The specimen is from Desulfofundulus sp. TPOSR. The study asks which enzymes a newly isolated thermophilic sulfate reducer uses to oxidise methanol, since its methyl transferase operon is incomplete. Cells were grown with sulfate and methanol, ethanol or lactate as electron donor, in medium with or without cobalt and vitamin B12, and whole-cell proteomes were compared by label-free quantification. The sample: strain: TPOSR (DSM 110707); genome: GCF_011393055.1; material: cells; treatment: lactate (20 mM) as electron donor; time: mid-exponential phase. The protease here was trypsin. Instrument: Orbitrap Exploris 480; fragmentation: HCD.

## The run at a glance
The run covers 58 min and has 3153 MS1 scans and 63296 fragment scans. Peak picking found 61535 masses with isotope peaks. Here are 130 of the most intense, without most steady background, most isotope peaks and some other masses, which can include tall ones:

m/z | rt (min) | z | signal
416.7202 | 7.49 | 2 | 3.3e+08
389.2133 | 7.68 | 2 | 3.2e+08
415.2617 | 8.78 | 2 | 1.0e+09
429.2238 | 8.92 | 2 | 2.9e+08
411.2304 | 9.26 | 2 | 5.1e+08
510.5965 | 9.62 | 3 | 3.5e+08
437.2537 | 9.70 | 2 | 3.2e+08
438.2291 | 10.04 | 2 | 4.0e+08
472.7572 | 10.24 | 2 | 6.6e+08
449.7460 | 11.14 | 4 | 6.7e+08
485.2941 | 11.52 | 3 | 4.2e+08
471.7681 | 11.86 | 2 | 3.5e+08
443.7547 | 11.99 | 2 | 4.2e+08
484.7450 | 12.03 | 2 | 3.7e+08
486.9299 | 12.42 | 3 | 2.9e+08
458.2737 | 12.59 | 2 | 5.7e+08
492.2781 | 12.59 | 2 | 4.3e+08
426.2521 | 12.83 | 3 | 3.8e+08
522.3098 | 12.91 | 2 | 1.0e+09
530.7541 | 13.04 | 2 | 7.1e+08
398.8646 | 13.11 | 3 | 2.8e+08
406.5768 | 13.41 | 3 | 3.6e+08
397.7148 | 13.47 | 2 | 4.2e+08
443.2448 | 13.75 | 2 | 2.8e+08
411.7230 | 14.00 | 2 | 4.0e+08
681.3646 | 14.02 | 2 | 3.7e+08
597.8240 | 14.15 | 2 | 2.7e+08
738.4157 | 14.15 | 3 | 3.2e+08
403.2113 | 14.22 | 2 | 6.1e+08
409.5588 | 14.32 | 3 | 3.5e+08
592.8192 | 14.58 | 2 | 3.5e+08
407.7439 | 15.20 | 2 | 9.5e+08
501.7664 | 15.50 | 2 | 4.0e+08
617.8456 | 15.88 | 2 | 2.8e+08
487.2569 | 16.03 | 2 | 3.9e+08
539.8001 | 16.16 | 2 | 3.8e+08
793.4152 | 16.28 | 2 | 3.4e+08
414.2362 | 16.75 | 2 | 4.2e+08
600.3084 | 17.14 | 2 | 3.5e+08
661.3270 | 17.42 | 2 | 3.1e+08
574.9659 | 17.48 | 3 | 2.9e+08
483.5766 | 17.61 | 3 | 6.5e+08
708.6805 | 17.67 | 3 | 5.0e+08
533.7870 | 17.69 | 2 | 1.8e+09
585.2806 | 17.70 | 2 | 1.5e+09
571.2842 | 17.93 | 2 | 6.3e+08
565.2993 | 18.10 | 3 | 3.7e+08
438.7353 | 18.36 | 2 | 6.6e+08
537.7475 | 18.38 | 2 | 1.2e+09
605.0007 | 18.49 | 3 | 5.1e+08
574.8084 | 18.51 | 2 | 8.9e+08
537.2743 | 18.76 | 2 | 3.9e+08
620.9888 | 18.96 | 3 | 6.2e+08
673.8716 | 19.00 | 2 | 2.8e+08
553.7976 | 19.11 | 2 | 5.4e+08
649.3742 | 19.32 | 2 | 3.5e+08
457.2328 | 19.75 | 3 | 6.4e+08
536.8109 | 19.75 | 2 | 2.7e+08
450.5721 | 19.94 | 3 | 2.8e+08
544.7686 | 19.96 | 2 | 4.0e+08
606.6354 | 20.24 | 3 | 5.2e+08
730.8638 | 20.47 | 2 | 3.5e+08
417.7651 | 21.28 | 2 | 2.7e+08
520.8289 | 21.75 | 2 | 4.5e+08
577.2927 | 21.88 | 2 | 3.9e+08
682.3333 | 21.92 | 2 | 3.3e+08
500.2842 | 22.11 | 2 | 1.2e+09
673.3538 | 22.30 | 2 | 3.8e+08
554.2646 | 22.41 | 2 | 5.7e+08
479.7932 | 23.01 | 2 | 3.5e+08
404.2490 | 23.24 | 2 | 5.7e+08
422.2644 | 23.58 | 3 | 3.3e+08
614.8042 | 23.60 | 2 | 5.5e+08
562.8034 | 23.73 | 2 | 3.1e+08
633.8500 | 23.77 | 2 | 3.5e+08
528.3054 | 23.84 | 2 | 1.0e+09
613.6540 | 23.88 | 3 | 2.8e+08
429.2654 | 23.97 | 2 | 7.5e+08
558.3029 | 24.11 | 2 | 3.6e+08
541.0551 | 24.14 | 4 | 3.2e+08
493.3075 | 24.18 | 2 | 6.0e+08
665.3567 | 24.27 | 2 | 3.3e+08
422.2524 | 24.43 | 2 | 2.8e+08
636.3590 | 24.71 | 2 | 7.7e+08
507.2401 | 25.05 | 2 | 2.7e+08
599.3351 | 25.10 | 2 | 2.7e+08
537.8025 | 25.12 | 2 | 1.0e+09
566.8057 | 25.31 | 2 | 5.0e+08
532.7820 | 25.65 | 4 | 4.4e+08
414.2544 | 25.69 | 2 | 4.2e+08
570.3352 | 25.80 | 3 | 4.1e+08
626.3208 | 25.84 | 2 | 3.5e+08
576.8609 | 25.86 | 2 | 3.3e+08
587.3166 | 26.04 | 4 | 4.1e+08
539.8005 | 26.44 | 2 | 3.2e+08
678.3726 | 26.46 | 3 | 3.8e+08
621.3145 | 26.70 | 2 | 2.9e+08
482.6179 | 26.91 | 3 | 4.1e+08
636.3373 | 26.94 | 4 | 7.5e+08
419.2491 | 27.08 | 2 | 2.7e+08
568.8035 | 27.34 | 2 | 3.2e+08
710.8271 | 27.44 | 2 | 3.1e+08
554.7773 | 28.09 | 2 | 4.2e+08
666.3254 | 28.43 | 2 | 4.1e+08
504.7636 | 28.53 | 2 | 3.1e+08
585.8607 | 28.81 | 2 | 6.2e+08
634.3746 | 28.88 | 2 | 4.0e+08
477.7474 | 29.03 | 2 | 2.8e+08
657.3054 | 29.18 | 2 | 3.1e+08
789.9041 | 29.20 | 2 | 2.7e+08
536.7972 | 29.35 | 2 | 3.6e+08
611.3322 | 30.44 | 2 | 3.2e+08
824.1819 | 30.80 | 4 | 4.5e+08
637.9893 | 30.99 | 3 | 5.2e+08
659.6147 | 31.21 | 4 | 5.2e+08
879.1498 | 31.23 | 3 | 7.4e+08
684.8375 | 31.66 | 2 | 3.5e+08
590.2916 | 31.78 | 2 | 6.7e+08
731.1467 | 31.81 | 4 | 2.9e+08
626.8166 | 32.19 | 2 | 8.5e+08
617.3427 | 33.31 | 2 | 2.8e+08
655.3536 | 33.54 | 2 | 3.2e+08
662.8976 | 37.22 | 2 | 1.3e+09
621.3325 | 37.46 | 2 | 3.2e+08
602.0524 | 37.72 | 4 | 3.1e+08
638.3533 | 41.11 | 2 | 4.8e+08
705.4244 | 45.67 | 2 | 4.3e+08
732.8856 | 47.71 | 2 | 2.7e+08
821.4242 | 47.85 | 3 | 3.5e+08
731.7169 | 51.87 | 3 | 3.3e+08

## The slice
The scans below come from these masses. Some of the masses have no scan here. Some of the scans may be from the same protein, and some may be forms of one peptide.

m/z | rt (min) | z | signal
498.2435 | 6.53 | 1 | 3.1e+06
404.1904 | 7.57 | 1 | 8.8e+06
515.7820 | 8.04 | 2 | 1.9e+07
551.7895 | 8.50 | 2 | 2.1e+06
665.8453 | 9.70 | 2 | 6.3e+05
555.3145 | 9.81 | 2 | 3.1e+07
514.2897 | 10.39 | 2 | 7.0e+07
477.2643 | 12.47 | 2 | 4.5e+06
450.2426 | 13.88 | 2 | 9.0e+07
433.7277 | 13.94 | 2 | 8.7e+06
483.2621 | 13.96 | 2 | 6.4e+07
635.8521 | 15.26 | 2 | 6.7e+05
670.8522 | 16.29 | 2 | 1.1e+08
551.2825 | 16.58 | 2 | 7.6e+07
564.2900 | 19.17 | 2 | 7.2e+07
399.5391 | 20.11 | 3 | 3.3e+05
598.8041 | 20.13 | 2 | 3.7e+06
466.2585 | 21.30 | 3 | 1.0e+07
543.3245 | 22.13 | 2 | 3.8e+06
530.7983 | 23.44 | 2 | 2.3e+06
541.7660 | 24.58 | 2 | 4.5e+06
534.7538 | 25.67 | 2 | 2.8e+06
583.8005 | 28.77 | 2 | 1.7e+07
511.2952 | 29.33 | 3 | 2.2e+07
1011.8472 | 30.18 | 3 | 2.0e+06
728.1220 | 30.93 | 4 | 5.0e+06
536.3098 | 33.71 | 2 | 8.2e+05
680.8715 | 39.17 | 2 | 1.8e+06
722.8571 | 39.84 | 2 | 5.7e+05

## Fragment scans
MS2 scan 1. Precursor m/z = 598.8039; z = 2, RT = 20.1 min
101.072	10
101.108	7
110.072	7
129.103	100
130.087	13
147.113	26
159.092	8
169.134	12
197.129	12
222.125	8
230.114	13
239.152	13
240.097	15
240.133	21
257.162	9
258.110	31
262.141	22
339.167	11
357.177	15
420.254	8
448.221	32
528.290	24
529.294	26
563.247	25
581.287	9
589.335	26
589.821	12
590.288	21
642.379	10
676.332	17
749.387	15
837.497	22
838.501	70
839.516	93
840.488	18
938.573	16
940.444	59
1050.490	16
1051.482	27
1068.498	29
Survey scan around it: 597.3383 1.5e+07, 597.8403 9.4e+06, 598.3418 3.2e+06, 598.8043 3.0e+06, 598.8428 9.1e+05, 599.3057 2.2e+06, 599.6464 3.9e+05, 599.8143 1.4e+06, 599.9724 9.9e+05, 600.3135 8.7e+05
Assigned peaks:
y1	147.113
y2	262.141
y3	448.221
y4	563.247
y5	676.332
y7	940.444
y8	1068.498
b2	257.162
b6	749.387
b8	1050.490
y1-H2O	129.103
y1-NH3	130.087
y8-NH3	1051.482
b2-H2O	239.152
b2-NH3	240.133
a1	101.108
parent-NH3 2+	590.288
immonium Q	101.072
immonium W	159.092
Suggested sequence: KQTYIDWDK
Reliability: 0.99
Source protein: Heterodisulfide reductase subunit A (SAMN02745219_00975, A0A1M6DMM5, Desulfofundulus thermosubterraneus)

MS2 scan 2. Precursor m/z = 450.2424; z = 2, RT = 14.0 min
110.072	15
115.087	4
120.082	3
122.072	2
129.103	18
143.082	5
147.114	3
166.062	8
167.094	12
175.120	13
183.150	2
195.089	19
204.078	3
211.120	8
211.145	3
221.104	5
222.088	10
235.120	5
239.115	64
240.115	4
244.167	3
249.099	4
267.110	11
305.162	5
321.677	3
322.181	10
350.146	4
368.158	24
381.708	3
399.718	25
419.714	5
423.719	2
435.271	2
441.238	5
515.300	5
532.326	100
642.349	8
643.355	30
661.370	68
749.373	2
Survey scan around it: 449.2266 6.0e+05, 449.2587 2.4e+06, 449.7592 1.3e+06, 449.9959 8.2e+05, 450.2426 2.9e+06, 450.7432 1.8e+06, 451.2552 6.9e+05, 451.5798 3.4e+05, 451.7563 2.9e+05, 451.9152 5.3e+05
Assigned peaks:
y1	175.120
y3	435.271
y4	532.326
y5	661.370
y6 2+	399.718
b2	239.115
b3	368.158
y2-NH3	305.162
y4-NH3	515.300
y5-H2O	643.355
b2-H2O	221.104
b3-H2O	350.146
a2	211.120
parent-H2O 2+	441.238
PI-CO internal	183.150
PI internal	211.145
HE-H2O internal	249.099
HE internal	267.110
immonium H	110.072
immonium F	120.082
Suggested sequence: THEPIFR
Reliability: 0.99
Source protein: Heterodisulfide reductase subunit A (SAMN02745219_00975, A0A1M6DMM5, Desulfofundulus thermosubterraneus)

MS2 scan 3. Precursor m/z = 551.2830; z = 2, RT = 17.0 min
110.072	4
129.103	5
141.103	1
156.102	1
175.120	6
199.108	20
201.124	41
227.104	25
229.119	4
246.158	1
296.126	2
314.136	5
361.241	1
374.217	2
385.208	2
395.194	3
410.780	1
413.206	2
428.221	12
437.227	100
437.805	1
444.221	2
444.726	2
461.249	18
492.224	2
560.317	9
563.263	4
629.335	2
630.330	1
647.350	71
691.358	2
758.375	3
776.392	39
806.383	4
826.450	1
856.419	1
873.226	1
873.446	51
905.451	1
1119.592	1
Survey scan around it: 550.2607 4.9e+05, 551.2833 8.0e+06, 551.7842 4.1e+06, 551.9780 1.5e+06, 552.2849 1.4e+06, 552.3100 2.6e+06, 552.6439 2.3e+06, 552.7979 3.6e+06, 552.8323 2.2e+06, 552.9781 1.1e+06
Assigned peaks:
y1	175.120
y2	246.158
y3	374.217
y4	461.249
y5	560.317
y6	647.350
y7	776.392
y8	873.446
y8 2+	437.227
b2	229.119
y4-NH3	444.221
y6-H2O	629.335
y7-H2O	758.375
y8-H2O 2+	428.221
a2	201.124
PE-CO internal	199.108
PE internal	227.104
PES-H2O internal	296.126
PES internal	314.136
PESV internal	413.206
Suggested sequence: DIPESVSQAR
Reliability: 0.99
Source protein: Heterodisulfide reductase subunit A (SAMN02745219_00975, A0A1M6DMM5, Desulfofundulus thermosubterraneus)

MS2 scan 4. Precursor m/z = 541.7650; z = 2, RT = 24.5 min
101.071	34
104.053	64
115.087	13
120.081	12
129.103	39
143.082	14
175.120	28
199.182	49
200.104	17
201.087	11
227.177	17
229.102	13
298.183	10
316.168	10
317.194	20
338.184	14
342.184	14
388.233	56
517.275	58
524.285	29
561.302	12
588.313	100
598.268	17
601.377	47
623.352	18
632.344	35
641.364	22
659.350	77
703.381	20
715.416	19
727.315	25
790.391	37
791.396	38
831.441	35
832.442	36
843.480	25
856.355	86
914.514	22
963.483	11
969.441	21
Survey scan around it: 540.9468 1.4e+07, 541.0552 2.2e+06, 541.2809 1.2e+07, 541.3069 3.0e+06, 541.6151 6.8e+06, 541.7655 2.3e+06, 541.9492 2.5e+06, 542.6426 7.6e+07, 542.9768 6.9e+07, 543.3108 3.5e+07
Assigned peaks:
y1	175.120
y2	338.184
y4	598.268
y5	727.315
y6	856.355
y7	969.441
b2	227.177
a2	199.182
immonium M	104.053
Suggested sequence: LLEEMEYR
Reliability: 0.99
Source protein: 4-hydroxy-3-methylbut-2-en-1-yl diphosphate synthase (flavodoxin) (ispG, A0A1M6B485, Desulfofundulus thermosubterraneus)

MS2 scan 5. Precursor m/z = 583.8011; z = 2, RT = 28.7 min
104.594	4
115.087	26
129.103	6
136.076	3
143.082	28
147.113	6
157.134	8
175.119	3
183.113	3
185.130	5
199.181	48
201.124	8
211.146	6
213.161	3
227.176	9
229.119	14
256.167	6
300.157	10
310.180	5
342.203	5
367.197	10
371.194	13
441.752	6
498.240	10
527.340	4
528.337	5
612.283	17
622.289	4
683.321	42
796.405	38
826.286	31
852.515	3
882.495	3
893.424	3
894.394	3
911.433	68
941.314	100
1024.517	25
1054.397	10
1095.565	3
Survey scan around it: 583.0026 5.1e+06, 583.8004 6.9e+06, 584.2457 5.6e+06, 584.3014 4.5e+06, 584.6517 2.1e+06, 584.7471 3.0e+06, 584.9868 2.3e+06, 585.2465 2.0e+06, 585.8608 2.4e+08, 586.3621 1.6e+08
Assigned peaks:
y1	147.113
y2	310.180
y3	367.197
y4	498.240
y5	612.283
y6	683.321
y7	796.405
y8	911.433
y9	1024.517
y10	1095.565
b2	143.082
b3	256.167
b4	371.194
y1-H2O	129.103
y8-H2O	893.424
a2	115.087
AL-CO internal	157.134
AL internal	185.130
LD-CO internal	201.124
LD internal	229.119
ALD internal	300.157
LDL internal	342.203
immonium Y	136.076
Suggested sequence: AALDLANMGYK
Reliability: 0.99
Source protein: Heterodisulfide reductase subunit A (SAMN02745219_00975, A0A1M6DMM5, Desulfofundulus thermosubterraneus)

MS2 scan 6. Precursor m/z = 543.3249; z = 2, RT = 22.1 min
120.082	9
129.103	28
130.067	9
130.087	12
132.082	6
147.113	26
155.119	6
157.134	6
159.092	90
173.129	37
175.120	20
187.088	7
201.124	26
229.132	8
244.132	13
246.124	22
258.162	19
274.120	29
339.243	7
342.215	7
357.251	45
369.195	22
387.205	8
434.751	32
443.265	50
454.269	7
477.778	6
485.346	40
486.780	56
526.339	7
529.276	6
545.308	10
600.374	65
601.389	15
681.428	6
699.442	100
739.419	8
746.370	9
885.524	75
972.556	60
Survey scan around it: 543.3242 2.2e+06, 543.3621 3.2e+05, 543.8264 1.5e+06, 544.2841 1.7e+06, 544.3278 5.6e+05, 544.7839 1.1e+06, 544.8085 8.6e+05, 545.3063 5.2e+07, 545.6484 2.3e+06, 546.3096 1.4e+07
Assigned peaks:
y1	147.113
y3	357.251
y4	485.346
y5	600.374
y6	699.442
y7	885.524
y7 2+	443.265
y8	972.556
y8 2+	486.780
b2	201.124
b3	387.205
y1-H2O	129.103
y1-NH3	130.087
y3-H2O	339.243
y6-H2O	681.428
y7-NH3 2+	434.751
y8-H2O 2+	477.778
b3-H2O	369.195
a2	173.129
DK internal	244.132
SW-CO internal	246.124
SW internal	274.120
DKPL internal	454.269
WVDK internal	529.276
immonium W	159.092
Suggested sequence: LSWVDKPLK
Reliability: 0.99
Source protein: 4-hydroxy-3-methylbut-2-en-1-yl diphosphate synthase (flavodoxin) (ispG, A0A1M6B485, Desulfofundulus thermosubterraneus)

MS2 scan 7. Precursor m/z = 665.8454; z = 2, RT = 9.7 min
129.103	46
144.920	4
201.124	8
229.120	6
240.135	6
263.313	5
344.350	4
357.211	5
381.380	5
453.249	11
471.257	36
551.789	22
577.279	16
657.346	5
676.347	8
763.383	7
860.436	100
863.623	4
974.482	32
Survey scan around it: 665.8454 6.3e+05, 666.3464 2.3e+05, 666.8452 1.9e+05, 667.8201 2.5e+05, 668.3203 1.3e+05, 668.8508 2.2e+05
Assigned peaks:
y6	577.279
y7	676.347
y8	763.383
y9	860.436
y10	974.482
y11 2+	551.789
b2	229.120
b3	357.211
b4	471.257
y1-H2O	129.103
b4-H2O	453.249
a2	201.124
parent-NH3 2+	657.346
Suggested sequence: VEKNPSVGGNMAK
Reliability: 0.99
Source protein: a variant or close relative of Heterodisulfide reductase subunit A (SAMN02745219_00975, A0A1M6DMM5, Desulfofundulus thermosubterraneus)

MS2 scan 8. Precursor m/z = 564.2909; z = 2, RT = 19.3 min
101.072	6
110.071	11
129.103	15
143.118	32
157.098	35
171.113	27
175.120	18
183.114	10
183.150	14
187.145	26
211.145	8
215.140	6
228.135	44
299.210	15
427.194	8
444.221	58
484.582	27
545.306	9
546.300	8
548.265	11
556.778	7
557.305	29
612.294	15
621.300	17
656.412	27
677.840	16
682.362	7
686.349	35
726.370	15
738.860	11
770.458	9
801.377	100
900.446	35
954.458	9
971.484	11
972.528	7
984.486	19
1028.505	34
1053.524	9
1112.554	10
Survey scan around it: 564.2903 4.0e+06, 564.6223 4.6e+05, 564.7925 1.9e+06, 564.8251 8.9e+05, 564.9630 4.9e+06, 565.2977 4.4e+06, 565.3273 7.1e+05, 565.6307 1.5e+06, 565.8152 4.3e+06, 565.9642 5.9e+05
Assigned peaks:
y1	175.120
y4	444.221
y5	557.305
y6	686.349
y7	801.377
y8	900.446
y9	971.484
y10	1028.505
b2	157.098
b3	228.135
y4-NH3	427.194
y9-NH3	954.458
a2	129.103
AV-CO internal	143.118
AV internal	171.113
LP-CO internal	183.150
LP internal	211.145
Suggested sequence: VGAVDELPGDR
Reliability: 0.99
Source protein: Heterodisulfide reductase subunit A (SAMN02745219_00975, A0A1M6DMM5, Desulfofundulus thermosubterraneus)

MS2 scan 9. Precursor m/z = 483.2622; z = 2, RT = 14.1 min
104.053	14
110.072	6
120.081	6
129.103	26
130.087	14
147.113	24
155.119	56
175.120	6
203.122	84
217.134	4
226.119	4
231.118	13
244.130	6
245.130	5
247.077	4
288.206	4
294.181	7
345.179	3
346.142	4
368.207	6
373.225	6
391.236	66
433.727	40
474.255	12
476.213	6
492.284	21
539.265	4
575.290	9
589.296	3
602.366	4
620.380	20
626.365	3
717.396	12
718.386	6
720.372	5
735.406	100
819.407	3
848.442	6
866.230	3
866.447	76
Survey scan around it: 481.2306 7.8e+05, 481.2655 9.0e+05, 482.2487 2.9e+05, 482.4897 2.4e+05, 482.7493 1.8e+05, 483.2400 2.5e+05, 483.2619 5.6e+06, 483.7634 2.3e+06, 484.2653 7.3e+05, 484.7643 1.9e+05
Assigned peaks:
y1	147.113
y2	294.181
y3	391.236
y4	492.284
y5	620.380
y6	735.406
y6 2+	368.207
y7	866.447
y7 2+	433.727
b2	231.118
b3	346.142
b5	575.290
b7	819.407
y1-H2O	129.103
y1-NH3	130.087
y3-H2O	373.225
y5-H2O	602.366
y6-H2O	717.396
y6-NH3	718.386
y7-H2O	848.442
a2	203.122
parent-H2O 2+	474.255
PF-CO internal	217.134
DK internal	244.130
PF internal	245.130
MD internal	247.077
DKT internal	345.179
immonium M	104.053
immonium F	120.081
Suggested sequence: VMDKTPFK
Reliability: 0.99
Source protein: a variant or close relative of Heterodisulfide reductase subunit A (SAMN02745219_00975, A0A1M6DMM5, Desulfofundulus thermosubterraneus)

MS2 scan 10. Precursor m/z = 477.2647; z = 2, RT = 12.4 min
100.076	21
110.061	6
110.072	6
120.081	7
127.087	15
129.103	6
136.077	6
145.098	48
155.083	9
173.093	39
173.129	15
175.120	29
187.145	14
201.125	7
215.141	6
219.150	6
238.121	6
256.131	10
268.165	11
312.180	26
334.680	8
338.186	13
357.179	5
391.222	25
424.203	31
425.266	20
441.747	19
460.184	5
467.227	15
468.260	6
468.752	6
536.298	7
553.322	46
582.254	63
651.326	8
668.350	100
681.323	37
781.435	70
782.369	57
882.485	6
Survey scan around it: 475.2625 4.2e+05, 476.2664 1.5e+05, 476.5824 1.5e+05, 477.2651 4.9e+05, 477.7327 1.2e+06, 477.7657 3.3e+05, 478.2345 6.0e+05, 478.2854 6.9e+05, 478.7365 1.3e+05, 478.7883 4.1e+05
Assigned peaks:
y1	175.120
y2	312.180
y3	425.266
y4	553.322
y5	668.350
y5 2+	334.680
y6	781.435
y6 2+	391.222
y7	882.485
y7 2+	441.747
b2	173.093
y4-NH3	536.298
y5-NH3	651.326
b2-H2O	155.083
b3-H2O	268.165
a2	145.098
parent-H2O 2+	468.260
parent-NH3 2+	468.752
TL-CO internal	187.145
TL internal	215.141
LDQ internal	357.179
immonium H	110.072
Suggested sequence: ATLDQIHR
Reliability: 0.99
Source protein: 4-hydroxy-3-methylbut-2-en-1-yl diphosphate synthase (flavodoxin) (ispG, A0A1M6B485, Desulfofundulus thermosubterraneus)

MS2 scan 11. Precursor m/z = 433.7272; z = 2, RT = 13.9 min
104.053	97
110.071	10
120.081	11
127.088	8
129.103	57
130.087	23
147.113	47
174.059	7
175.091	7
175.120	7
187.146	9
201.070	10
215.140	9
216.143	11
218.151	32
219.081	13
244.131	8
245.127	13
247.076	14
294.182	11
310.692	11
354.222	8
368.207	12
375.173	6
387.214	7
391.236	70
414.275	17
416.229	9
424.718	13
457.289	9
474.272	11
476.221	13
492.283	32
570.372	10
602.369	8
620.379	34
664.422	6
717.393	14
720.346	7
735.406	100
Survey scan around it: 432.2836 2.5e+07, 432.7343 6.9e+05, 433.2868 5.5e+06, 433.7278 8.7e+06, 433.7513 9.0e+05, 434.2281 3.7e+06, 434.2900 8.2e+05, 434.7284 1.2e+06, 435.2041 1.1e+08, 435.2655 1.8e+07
Against scan 9, the neutral mass is about 99.07 Da lighter. The two peak together, so the shorter may have broken off the longer in the ion source. Shared peaks include that scan's y1, y2, y3, y4, y5, y6 and y6 2+. Moved by the same mass: that scan's b3 to 247.076 (b2 here), b5 to 476.221 (b4 here), b7 to 720.346 (b6 here).
Assigned peaks:
y1	147.113
y2	294.182
y3	391.236
y4	492.283
y5	620.379
y5 2+	310.692
y6	735.406
y6 2+	368.207
b2	247.076
b3	375.173
b4	476.221
b6	720.346
y1-H2O	129.103
y1-NH3	130.087
y4-H2O	474.272
y5-H2O	602.369
y6-H2O	717.393
a2	219.081
parent-H2O 2+	424.718
DK internal	244.131
immonium M	104.053
immonium F	120.081
Suggested sequence: MDKTPFK
Reliability: 0.99
Source protein: a variant or close relative of Heterodisulfide reductase subunit A (SAMN02745219_00975, A0A1M6DMM5, Desulfofundulus thermosubterraneus)

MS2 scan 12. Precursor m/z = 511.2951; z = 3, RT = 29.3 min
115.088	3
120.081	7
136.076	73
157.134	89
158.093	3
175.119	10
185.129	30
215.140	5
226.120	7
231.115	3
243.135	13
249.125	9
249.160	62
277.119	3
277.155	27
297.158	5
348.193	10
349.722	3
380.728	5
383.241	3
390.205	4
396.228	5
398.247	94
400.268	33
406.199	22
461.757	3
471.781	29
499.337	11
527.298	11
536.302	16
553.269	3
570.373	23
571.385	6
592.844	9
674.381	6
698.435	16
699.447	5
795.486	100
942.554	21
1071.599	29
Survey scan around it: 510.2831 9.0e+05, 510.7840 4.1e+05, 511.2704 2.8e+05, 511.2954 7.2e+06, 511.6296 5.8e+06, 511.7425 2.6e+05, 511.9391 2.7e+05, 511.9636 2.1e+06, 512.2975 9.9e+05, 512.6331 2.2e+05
Assigned peaks:
y1	175.119
y3	400.268
y4	499.337
y5	570.373
y6	698.435
y6 2+	349.722
y7	795.486
y7 2+	398.247
y8	942.554
y8 2+	471.781
y9	1071.599
y9 2+	536.302
y10 2+	592.844
y11 2+	674.381
b2	185.129
b3	348.193
y1-NH3	158.093
y3-NH3	383.241
y9-H2O 2+	527.298
a2	157.134
IE-CO internal	215.140
PQ internal	226.120
IE internal	243.135
EF-CO internal	249.125
IY-CO internal	249.160
EF internal	277.119
IY internal	277.155
PQA internal	297.158
IEF internal	390.205
PQAV internal	396.228
YIE internal	406.199
YIEF internal	553.269
immonium F	120.081
immonium Y	136.076
Suggested sequence: AIYIEFPQAVPKR
Reliability: 0.99
Source protein: Heterodisulfide reductase subunit A (SAMN02745219_00975, A0A1M6DMM5, Desulfofundulus thermosubterraneus)

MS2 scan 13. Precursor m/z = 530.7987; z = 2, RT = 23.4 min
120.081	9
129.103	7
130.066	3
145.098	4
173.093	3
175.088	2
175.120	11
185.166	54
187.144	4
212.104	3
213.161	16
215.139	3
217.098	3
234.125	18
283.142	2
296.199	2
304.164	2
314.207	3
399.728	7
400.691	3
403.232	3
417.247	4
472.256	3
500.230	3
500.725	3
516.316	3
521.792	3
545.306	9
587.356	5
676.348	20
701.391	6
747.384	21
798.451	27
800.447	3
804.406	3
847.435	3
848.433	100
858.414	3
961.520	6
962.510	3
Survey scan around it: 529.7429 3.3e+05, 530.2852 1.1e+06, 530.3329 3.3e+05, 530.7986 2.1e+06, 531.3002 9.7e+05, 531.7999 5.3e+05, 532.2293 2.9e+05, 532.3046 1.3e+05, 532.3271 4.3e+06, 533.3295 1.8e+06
Assigned peaks:
y1	175.120
y2	304.164
y3	417.247
y4	545.306
y5	676.348
y6	747.384
y7	848.433
y8	961.520
b2	213.161
b3	314.207
y8-H2O 2+	472.256
b3-H2O	296.199
a2	185.166
parent-H2O 2+	521.792
TA-CO internal	145.098
TA internal	173.093
IT-CO internal	187.144
IT internal	215.139
Suggested sequence: VITAMQLER
Reliability: 0.99
Source protein: Heterodisulfide reductase subunit A (SAMN02745219_00975, A0A1M6DMM5, Desulfofundulus thermosubterraneus)

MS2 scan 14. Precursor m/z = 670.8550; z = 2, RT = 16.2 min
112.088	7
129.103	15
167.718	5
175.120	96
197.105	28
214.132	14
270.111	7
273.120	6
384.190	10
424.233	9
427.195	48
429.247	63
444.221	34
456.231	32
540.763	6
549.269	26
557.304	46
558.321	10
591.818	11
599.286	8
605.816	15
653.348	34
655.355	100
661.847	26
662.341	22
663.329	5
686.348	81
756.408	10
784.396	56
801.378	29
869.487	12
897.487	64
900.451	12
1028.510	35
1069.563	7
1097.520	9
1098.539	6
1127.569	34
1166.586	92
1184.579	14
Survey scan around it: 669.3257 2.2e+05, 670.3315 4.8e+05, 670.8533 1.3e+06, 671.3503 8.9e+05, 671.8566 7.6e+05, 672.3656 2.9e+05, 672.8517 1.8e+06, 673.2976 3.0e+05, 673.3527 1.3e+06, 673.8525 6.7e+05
Relative to scan 8, this peptide measures about 213.13 Da heavier. The peaks in common include scan 8's y1, y4, y5, y6, y7, y8 and y10.
Assigned peaks:
y1	175.120
y4	444.221
y5	557.304
y6	686.348
y7	801.378
y8	900.451
y10	1028.510
y11	1127.569
b2	214.132
b7	655.355
b8	784.396
b9	897.487
b12	1166.586
y2-NH3	273.120
y4-NH3	427.195
b2-NH3	197.105
b5-NH3	424.233
b8-NH3 2+	384.190
a8	756.408
a9	869.487
parent-H2O 2+	661.847
parent-NH3 2+	662.341
PGD internal	270.111
immonium R-NH3	112.088
Suggested sequence: GRVGAVDELPGDR
Reliability: 0.99
Source protein: Heterodisulfide reductase subunit A (SAMN02745219_00975, A0A1M6DMM5, Desulfofundulus thermosubterraneus)

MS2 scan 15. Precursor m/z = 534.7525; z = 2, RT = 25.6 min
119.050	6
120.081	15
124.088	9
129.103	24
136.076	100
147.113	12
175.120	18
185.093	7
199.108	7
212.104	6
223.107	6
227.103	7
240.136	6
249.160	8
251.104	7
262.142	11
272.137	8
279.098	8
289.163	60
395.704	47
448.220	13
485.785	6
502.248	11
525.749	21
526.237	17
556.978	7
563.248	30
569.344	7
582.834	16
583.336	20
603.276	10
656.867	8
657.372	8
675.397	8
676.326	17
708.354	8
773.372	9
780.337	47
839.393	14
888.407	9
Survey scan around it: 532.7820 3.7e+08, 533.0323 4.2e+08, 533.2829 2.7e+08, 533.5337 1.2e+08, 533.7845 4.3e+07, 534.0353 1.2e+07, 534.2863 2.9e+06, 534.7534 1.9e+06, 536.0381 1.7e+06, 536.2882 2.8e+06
Relative to scan 1, the neutral mass is about 128.10 Da lighter. Shared peaks include that scan's y1, y2, y3, y4 and y5.
Assigned peaks:
y1	147.113
y2	262.142
y3	448.220
y4	563.248
y5	676.326
y6	839.393
y1-H2O	129.103
b2-H2O	212.104
b5-H2O	603.276
parent-H2O 2+	525.749
parent-NH3 2+	526.237
immonium Y	136.076
Suggested sequence: QTYIDWDK
Reliability: 0.90
Source protein: Heterodisulfide reductase subunit A (SAMN02745219_00975, A0A1M6DMM5, Desulfofundulus thermosubterraneus)

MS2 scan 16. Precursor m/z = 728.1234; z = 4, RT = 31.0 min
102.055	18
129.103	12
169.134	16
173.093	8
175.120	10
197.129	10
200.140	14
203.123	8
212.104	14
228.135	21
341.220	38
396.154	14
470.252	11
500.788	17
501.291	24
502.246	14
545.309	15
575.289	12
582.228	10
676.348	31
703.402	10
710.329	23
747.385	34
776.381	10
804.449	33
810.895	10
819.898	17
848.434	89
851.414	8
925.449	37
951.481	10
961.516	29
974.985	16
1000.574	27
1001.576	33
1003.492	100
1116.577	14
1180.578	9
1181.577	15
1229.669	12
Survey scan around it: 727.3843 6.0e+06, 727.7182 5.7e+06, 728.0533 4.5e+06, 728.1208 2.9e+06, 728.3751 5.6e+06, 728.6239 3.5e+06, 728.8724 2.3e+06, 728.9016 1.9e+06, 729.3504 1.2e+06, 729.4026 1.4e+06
Relative to scan 13, this peptide measures about 1848.88 Da heavier. Shared peaks include scan 13's y1, y4, y5, y6, y7 and y8.
Assigned peaks:
y1	175.120
y4	545.309
y5	676.348
y6	747.385
y7	848.434
y8	961.516
b5	575.289
b13 2+	776.381
b14 2+	819.898
b16 2+	925.449
b17 2+	974.985
b14-H2O 2+	810.895
a2	203.123
immonium E	102.055
Suggested sequence: VMDKTPFKEYSPQSPNVITAMQLER
Reliability: 0.90
Source protein: a variant or close relative of Heterodisulfide reductase subunit A (SAMN02745219_00975, A0A1M6DMM5, Desulfofundulus thermosubterraneus)

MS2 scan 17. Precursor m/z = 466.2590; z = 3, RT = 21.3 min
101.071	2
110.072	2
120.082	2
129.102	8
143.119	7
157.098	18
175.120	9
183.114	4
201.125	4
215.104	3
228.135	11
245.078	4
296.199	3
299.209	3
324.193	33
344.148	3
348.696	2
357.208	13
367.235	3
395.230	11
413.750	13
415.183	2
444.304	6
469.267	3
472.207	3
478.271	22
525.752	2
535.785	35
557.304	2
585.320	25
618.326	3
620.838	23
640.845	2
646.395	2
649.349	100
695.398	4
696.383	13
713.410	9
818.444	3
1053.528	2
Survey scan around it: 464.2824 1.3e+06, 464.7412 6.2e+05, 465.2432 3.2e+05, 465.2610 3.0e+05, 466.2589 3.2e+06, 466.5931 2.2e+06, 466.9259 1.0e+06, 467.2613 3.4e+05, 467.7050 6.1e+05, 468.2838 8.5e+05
Relative to scan 8, the neutral mass is about 269.19 Da heavier. Shared peaks include scan 8's b2, b3 and y1. Shifted by that mass: scan 8's y4 to 713.410 (y6 here).
Assigned peaks:
y1	175.120
y3	444.304
y6	713.410
y6 2+	357.208
y7 2+	413.750
y8 2+	478.271
y9 2+	535.785
y10 2+	585.320
y11 2+	620.838
y12 2+	649.349
b2	157.098
b3	228.135
y6-H2O	695.398
y6-NH3	696.383
y6-NH3 2+	348.696
y8-H2O 2+	469.267
y9-NH3	1053.528
a2	129.102
VD internal	215.104
DE internal	245.078
VDE internal	344.148
AVDE internal	415.183
Suggested sequence: VGAVDELPGDRLR
Reliability: 0.99
Source protein: Heterodisulfide reductase subunit A (SAMN02745219_00975, A0A1M6DMM5, Desulfofundulus thermosubterraneus)

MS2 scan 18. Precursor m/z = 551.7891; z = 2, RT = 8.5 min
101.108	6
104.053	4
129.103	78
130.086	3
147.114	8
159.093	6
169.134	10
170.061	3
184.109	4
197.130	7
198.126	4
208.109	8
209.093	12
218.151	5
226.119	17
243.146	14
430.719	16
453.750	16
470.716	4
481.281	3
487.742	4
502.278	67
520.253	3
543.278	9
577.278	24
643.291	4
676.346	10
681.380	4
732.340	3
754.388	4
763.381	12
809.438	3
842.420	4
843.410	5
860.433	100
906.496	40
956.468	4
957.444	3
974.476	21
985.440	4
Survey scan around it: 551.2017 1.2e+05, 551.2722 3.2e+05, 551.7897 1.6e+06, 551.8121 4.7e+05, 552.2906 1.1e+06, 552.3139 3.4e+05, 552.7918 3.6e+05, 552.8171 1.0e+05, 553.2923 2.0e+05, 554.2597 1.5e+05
Relative to scan 7, the neutral mass is about 228.11 Da lighter. Recurring here: scan 7's y6, y7, y8, y9 and y10. Moved by the same mass: scan 7's b4 to 243.146 (b2 here).
Assigned peaks:
y1	147.114
y2	218.151
y5	520.253
y6	577.278
y7	676.346
y8	763.381
y9	860.433
y9 2+	430.719
y10	974.476
y10 2+	487.742
b2	243.146
b8	754.388
b10	956.468
y1-H2O	129.103
y1-NH3	130.086
y9-H2O	842.420
y9-NH3	843.410
y10-NH3	957.444
b2-NH3	226.119
a1	101.108
parent-NH3 2+	543.278
immonium M	104.053
Suggested sequence: KNPSVGGNMAK
Reliability: 0.99
Source protein: a variant or close relative of Heterodisulfide reductase subunit A (SAMN02745219_00975, A0A1M6DMM5, Desulfofundulus thermosubterraneus)

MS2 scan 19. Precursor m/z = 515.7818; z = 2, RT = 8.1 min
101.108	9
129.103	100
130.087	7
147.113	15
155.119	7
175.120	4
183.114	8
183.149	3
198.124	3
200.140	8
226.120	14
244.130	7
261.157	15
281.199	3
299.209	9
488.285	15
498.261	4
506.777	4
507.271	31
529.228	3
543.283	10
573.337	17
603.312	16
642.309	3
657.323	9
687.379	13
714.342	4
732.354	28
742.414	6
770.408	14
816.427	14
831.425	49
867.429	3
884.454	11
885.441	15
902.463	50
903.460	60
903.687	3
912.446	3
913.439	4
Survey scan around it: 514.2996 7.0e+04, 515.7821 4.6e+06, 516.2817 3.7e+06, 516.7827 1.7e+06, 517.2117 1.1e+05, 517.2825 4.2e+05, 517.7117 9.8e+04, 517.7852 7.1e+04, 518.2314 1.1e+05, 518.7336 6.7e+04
Assigned peaks:
y1	147.113
y2	261.157
y5	488.285
y6	603.312
y7	732.354
y8	831.425
y9	902.463
b2	200.140
b3	299.209
b5	543.283
b7	657.323
b8	770.408
b9	884.454
y1-H2O	129.103
y1-NH3	130.087
y2-NH3	244.130
y7-H2O	714.342
y9-NH3	885.441
b2-NH3	183.114
b3-H2O	281.199
b9-NH3	867.429
a1	101.108
a8	742.414
parent-H2O 2+	506.777
parent-NH3 2+	507.271
Suggested sequence: KAVEDGGLNK
Reliability: 0.99
Source protein: a variant or close relative of Heterodisulfide reductase subunit A (SAMN02745219_00975, A0A1M6DMM5, Desulfofundulus thermosubterraneus)

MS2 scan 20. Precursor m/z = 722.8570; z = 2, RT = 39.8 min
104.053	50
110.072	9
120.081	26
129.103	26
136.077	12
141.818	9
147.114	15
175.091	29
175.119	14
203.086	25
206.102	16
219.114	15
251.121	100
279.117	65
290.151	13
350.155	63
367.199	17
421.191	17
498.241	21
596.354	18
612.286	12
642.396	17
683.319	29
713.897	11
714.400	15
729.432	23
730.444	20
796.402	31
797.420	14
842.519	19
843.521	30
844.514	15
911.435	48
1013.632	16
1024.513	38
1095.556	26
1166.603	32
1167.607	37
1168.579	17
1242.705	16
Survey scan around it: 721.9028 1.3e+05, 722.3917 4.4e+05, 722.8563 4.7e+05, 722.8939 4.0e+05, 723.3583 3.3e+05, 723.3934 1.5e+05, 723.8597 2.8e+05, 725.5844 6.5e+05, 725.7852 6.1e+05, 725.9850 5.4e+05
Against scan 5, this peptide measures about 278.11 Da heavier. Recurring here: that scan's y3, y4, y5, y6, y7, y8, y9 and y10. Moved by the same mass: that scan's b2 to 421.191 (b4 here).
Assigned peaks:
y1	147.114
y3	367.199
y4	498.241
y5	612.286
y6	683.319
y7	796.402
y8	911.435
y9	1024.513
y10	1095.556
y11	1166.603
b2	279.117
b3	350.155
b4	421.191
y1-H2O	129.103
a2	251.121
FA internal	219.114
FAA internal	290.151
immonium M	104.053
immonium F	120.081
immonium Y	136.077
y11 isotope	1167.607
Suggested sequence: MFAALDLANMGYK
Reliability: 0.99
Source protein: Heterodisulfide reductase subunit A (SAMN02745219_00975, A0A1M6DMM5, Desulfofundulus thermosubterraneus)

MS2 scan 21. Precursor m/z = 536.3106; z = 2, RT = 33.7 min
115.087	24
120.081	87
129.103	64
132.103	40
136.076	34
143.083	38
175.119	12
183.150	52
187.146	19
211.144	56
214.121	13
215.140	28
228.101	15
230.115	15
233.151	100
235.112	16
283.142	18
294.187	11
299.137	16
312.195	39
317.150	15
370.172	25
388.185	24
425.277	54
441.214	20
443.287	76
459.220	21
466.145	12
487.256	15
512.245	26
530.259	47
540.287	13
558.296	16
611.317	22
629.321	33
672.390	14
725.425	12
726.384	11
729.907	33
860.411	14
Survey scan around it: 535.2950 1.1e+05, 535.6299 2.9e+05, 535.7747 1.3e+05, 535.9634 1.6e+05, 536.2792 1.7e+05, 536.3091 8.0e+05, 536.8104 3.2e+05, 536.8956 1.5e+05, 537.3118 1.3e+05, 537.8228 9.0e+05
Assigned peaks:
y1	132.103
y2	233.151
y4	443.287
b2	143.083
b3	230.115
b4	317.150
b5	388.185
b6	459.220
b7	530.259
b9	726.384
y2-H2O	215.140
y4-H2O	425.277
b4-H2O	299.137
b5-H2O	370.172
b6-H2O	441.214
b7-H2O	512.245
b8-H2O	611.317
a2	115.087
PL-CO internal	183.150
PL internal	211.144
AAA internal	214.121
PLT internal	312.195
Suggested sequence: AASSAAAVPLTL
Reliability: 0.99
Source protein: Heterodisulfide reductase subunit A (SAMN02745219_00975, A0A1M6DMM5, Desulfofundulus thermosubterraneus)

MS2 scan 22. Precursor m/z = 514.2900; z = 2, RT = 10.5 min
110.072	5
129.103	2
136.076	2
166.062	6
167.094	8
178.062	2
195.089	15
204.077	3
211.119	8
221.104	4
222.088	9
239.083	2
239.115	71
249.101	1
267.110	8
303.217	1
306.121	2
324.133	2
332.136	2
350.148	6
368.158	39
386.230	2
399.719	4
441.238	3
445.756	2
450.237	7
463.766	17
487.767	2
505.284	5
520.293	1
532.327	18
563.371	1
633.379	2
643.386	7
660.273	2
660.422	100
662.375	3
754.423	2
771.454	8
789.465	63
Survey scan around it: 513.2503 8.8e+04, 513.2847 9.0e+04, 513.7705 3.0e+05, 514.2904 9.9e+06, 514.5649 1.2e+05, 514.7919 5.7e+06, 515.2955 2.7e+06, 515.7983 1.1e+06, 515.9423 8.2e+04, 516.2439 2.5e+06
Against scan 2, this peptide measures about 128.10 Da heavier. Shared peaks include scan 2's b2 and b3. Shifted by that mass, divided by the ion's charge: that scan's y1 to 303.217 (y2 here), y3 to 563.371 (y4 here), y4 to 660.422 (y5 here), y5 to 789.465 (y6 here), y6 2+ to 463.766 (y7 2+ here).
Assigned peaks:
y2	303.217
y4	563.371
y5	660.422
y6	789.465
y7 2+	463.766
b2	239.115
b3	368.158
b7 2+	441.238
y1-H2O	129.103
y6-H2O	771.454
y6-H2O 2+	386.230
b2-H2O	221.104
b3-H2O	350.148
a2	211.119
parent-H2O 2+	505.284
HE-H2O internal	249.101
HE internal	267.110
immonium H	110.072
Suggested sequence: THEPIFRK
Reliability: 0.99
Source protein: Heterodisulfide reductase subunit A (SAMN02745219_00975, A0A1M6DMM5, Desulfofundulus thermosubterraneus)

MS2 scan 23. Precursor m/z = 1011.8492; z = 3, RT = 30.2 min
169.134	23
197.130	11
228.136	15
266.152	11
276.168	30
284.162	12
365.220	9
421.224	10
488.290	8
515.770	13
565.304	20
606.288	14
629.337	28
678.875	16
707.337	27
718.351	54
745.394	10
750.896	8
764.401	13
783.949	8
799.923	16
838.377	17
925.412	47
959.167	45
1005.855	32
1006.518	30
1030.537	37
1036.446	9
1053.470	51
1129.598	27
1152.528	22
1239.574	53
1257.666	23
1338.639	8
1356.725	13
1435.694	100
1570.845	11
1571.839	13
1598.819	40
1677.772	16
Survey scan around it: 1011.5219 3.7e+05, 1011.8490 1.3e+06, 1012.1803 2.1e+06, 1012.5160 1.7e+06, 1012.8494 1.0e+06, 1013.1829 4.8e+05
Assigned peaks:
y2	276.168
y5	606.288
y6	707.337
y7	838.377
y8	925.412
y9	1053.470
y10	1152.528
y11	1239.574
y12	1338.639
y13	1435.694
y13 2+	718.351
y17	1677.772
b3	421.224
b6	745.394
b9	1030.537
b9 2+	515.770
b10	1129.598
b10 2+	565.304
b11	1257.666
b11 2+	629.337
b12	1356.725
b12 2+	678.875
b15 2+	764.401
b16	1598.819
b16 2+	799.923
y9-NH3	1036.446
a16	1570.845
parent-H2O 3+	1005.855
PV-CO internal	169.134
PV internal	197.130
IN internal	228.136
PVS-H2O internal	266.152
PVS internal	284.162
a16 isotope	1571.839
Suggested sequence: YTRPINLGDVQVGGGAPVSVQSMTNTDTR
Reliability: 0.99
Source protein: 4-hydroxy-3-methylbut-2-en-1-yl diphosphate synthase (flavodoxin) (ispG, A0A1M6B485, Desulfofundulus thermosubterraneus)

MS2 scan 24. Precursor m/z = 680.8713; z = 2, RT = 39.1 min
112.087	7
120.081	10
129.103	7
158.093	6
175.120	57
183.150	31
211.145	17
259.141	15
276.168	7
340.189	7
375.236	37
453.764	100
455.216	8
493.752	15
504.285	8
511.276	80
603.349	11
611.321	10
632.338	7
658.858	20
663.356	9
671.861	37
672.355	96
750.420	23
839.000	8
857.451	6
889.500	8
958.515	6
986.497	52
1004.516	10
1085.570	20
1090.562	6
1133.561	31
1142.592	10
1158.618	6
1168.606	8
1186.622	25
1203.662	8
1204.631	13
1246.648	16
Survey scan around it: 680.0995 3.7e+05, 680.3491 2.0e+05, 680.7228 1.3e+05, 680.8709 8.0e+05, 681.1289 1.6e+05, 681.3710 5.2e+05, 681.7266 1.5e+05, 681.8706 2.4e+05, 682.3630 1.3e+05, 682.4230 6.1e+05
Assigned peaks:
y1	175.120
y2	276.168
y3	375.236
y4	504.285
y5	603.349
y6	750.420
y7 2+	453.764
y8 2+	511.276
y10 2+	632.338
b2	211.145
b3	340.189
b4	455.216
b5	611.321
b7	857.451
b8	986.497
b8 2+	493.752
b9	1085.570
b10	1186.622
y1-NH3	158.093
y2-NH3	259.141
y7-NH3	889.500
y8-NH3	1004.516
y9-NH3	1133.561
y10-NH3	1246.648
b10-H2O	1168.606
a2	183.150
a10	1158.618
parent-H2O 2+	671.861
parent-NH3 2+	672.355
immonium R-NH3	112.087
immonium F	120.081
Suggested sequence: PLEDRFVEVTR
Reliability: 0.99
Source protein: Heterodisulfide reductase subunit A (SAMN02745219_00975, A0A1M6DMM5, Desulfofundulus thermosubterraneus)

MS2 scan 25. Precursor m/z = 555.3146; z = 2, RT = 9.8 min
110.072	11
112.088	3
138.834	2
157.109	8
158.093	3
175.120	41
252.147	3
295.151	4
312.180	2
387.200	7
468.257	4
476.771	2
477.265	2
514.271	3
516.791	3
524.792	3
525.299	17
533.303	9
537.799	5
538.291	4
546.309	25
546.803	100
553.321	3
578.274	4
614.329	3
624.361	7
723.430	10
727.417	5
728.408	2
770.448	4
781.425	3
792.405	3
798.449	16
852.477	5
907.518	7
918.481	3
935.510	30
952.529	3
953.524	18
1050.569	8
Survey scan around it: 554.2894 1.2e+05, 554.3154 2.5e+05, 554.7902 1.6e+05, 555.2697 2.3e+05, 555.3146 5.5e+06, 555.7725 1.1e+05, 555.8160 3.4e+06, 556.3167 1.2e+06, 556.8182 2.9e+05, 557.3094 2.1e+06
Against scan 10, this peptide measures about 156.10 Da heavier. The peaks in common include scan 10's y1, y2, y4 and y6.
Assigned peaks:
y1	175.120
y2	312.180
y4	553.321
y6	781.425
y8	953.524
y8 2+	477.265
b7	798.449
b8	935.510
b8 2+	468.257
y1-H2O	157.109
y1-NH3	158.093
y2-NH3	295.151
b8-NH3	918.481
a8	907.518
parent-H2O 2+	546.309
parent-NH3 2+	546.803
immonium H	110.072
immonium R-NH3	112.088
Suggested sequence: RATLDQIHR
Reliability: 0.98
Source protein: 4-hydroxy-3-methylbut-2-en-1-yl diphosphate synthase (flavodoxin) (ispG, A0A1M6B485, Desulfofundulus thermosubterraneus)

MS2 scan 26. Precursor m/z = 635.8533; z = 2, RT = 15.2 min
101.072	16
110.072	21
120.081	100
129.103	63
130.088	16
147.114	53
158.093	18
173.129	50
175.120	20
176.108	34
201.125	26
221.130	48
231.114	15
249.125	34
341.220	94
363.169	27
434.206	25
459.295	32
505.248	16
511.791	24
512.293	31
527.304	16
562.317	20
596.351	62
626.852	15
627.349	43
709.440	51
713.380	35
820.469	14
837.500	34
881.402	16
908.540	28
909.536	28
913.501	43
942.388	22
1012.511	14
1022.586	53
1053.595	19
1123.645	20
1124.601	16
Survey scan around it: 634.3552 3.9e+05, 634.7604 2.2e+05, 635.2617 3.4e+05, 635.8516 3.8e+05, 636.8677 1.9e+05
Assigned peaks:
y1	147.114
y4	459.295
y5	596.351
y6	709.440
y7	837.500
y8	908.540
y9	1022.586
y9 2+	511.791
y10 2+	562.317
b2	249.125
b3	363.169
b4	434.206
b10	1124.601
y1-H2O	129.103
y1-NH3	130.088
y7-NH3	820.469
b2-H2O	231.114
a2	221.130
parent-H2O 2+	626.852
immonium Q	101.072
immonium H	110.072
immonium F	120.081
y9 2+ isotope	512.293
y8 isotope	909.536
Suggested sequence: FTNAQIHAQIK
Reliability: 0.99
Source protein: Heterodisulfide reductase subunit A (SAMN02745219_00975, A0A1M6DMM5, Desulfofundulus thermosubterraneus)

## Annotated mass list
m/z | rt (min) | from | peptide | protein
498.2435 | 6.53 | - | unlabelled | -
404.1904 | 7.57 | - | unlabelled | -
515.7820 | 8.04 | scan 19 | KAVEDGGLNK | a variant or close relative of Heterodisulfide reductase subunit A (A0A1M6DMM5)
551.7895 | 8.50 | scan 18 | KNPSVGGNMAK | a variant or close relative of Heterodisulfide reductase subunit A (A0A1M6DMM5)
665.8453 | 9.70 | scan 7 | VEKNPSVGGNMAK | a variant or close relative of Heterodisulfide reductase subunit A (A0A1M6DMM5)
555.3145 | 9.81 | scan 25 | RATLDQIHR | ispG
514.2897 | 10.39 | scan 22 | THEPIFRK | Heterodisulfide reductase subunit A (A0A1M6DMM5)
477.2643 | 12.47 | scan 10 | ATLDQIHR | ispG
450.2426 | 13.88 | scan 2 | THEPIFR | Heterodisulfide reductase subunit A (A0A1M6DMM5)
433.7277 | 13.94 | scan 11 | MDKTPFK | a variant or close relative of Heterodisulfide reductase subunit A (A0A1M6DMM5)
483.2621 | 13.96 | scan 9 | VMDKTPFK | a variant or close relative of Heterodisulfide reductase subunit A (A0A1M6DMM5)
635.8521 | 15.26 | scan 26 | FTNAQIHAQIK | Heterodisulfide reductase subunit A (A0A1M6DMM5)
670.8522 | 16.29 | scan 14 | GRVGAVDELPGDR | Heterodisulfide reductase subunit A (A0A1M6DMM5)
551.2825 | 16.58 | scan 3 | DIPESVSQAR | Heterodisulfide reductase subunit A (A0A1M6DMM5)
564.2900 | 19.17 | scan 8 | VGAVDELPGDR | Heterodisulfide reductase subunit A (A0A1M6DMM5)
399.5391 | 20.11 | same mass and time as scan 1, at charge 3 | KQTYIDWDK | Heterodisulfide reductase subunit A (A0A1M6DMM5)
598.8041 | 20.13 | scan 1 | KQTYIDWDK | Heterodisulfide reductase subunit A (A0A1M6DMM5)
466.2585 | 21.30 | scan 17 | VGAVDELPGDRLR | Heterodisulfide reductase subunit A (A0A1M6DMM5)
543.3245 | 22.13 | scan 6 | LSWVDKPLK | ispG
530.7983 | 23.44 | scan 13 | VITAMQLER | Heterodisulfide reductase subunit A (A0A1M6DMM5)
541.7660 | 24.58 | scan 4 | LLEEMEYR | ispG
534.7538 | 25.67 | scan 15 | QTYIDWDK | Heterodisulfide reductase subunit A (A0A1M6DMM5)
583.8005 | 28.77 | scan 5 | AALDLANMGYK | Heterodisulfide reductase subunit A (A0A1M6DMM5)
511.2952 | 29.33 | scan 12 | AIYIEFPQAVPKR | Heterodisulfide reductase subunit A (A0A1M6DMM5)
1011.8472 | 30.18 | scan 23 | YTRPINLGDVQVGGGAPVSVQSMTNTDTR | ispG
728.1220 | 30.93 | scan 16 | VMDKTPFKEYSPQSPNVITAMQLER | a variant or close relative of Heterodisulfide reductase subunit A (A0A1M6DMM5)
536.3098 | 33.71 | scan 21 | AASSAAAVPLTL | Heterodisulfide reductase subunit A (A0A1M6DMM5)
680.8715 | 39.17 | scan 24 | PLEDRFVEVTR | Heterodisulfide reductase subunit A (A0A1M6DMM5)
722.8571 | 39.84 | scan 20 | MFAALDLANMGYK | Heterodisulfide reductase subunit A (A0A1M6DMM5)

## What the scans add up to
- Scans 1, 2, 3, 5, 7, 8, 9, 11, 12, 13, 14, 15, 16, 17, 18, 19, 20, 21, 22, 24 and 26: 21 peptides of Heterodisulfide reductase subunit A (SAMN02745219_00975, A0A1M6DMM5, Desulfofundulus thermosubterraneus) or of its close relatives.
- Scans 4, 6, 10, 23 and 25: 5 peptides of 4-hydroxy-3-methylbut-2-en-1-yl diphosphate synthase (flavodoxin) (ispG, A0A1M6B485, Desulfofundulus thermosubterraneus). These scans cover residues 5-33, 36-44, 161-168 and 285-293 of its 353 residues.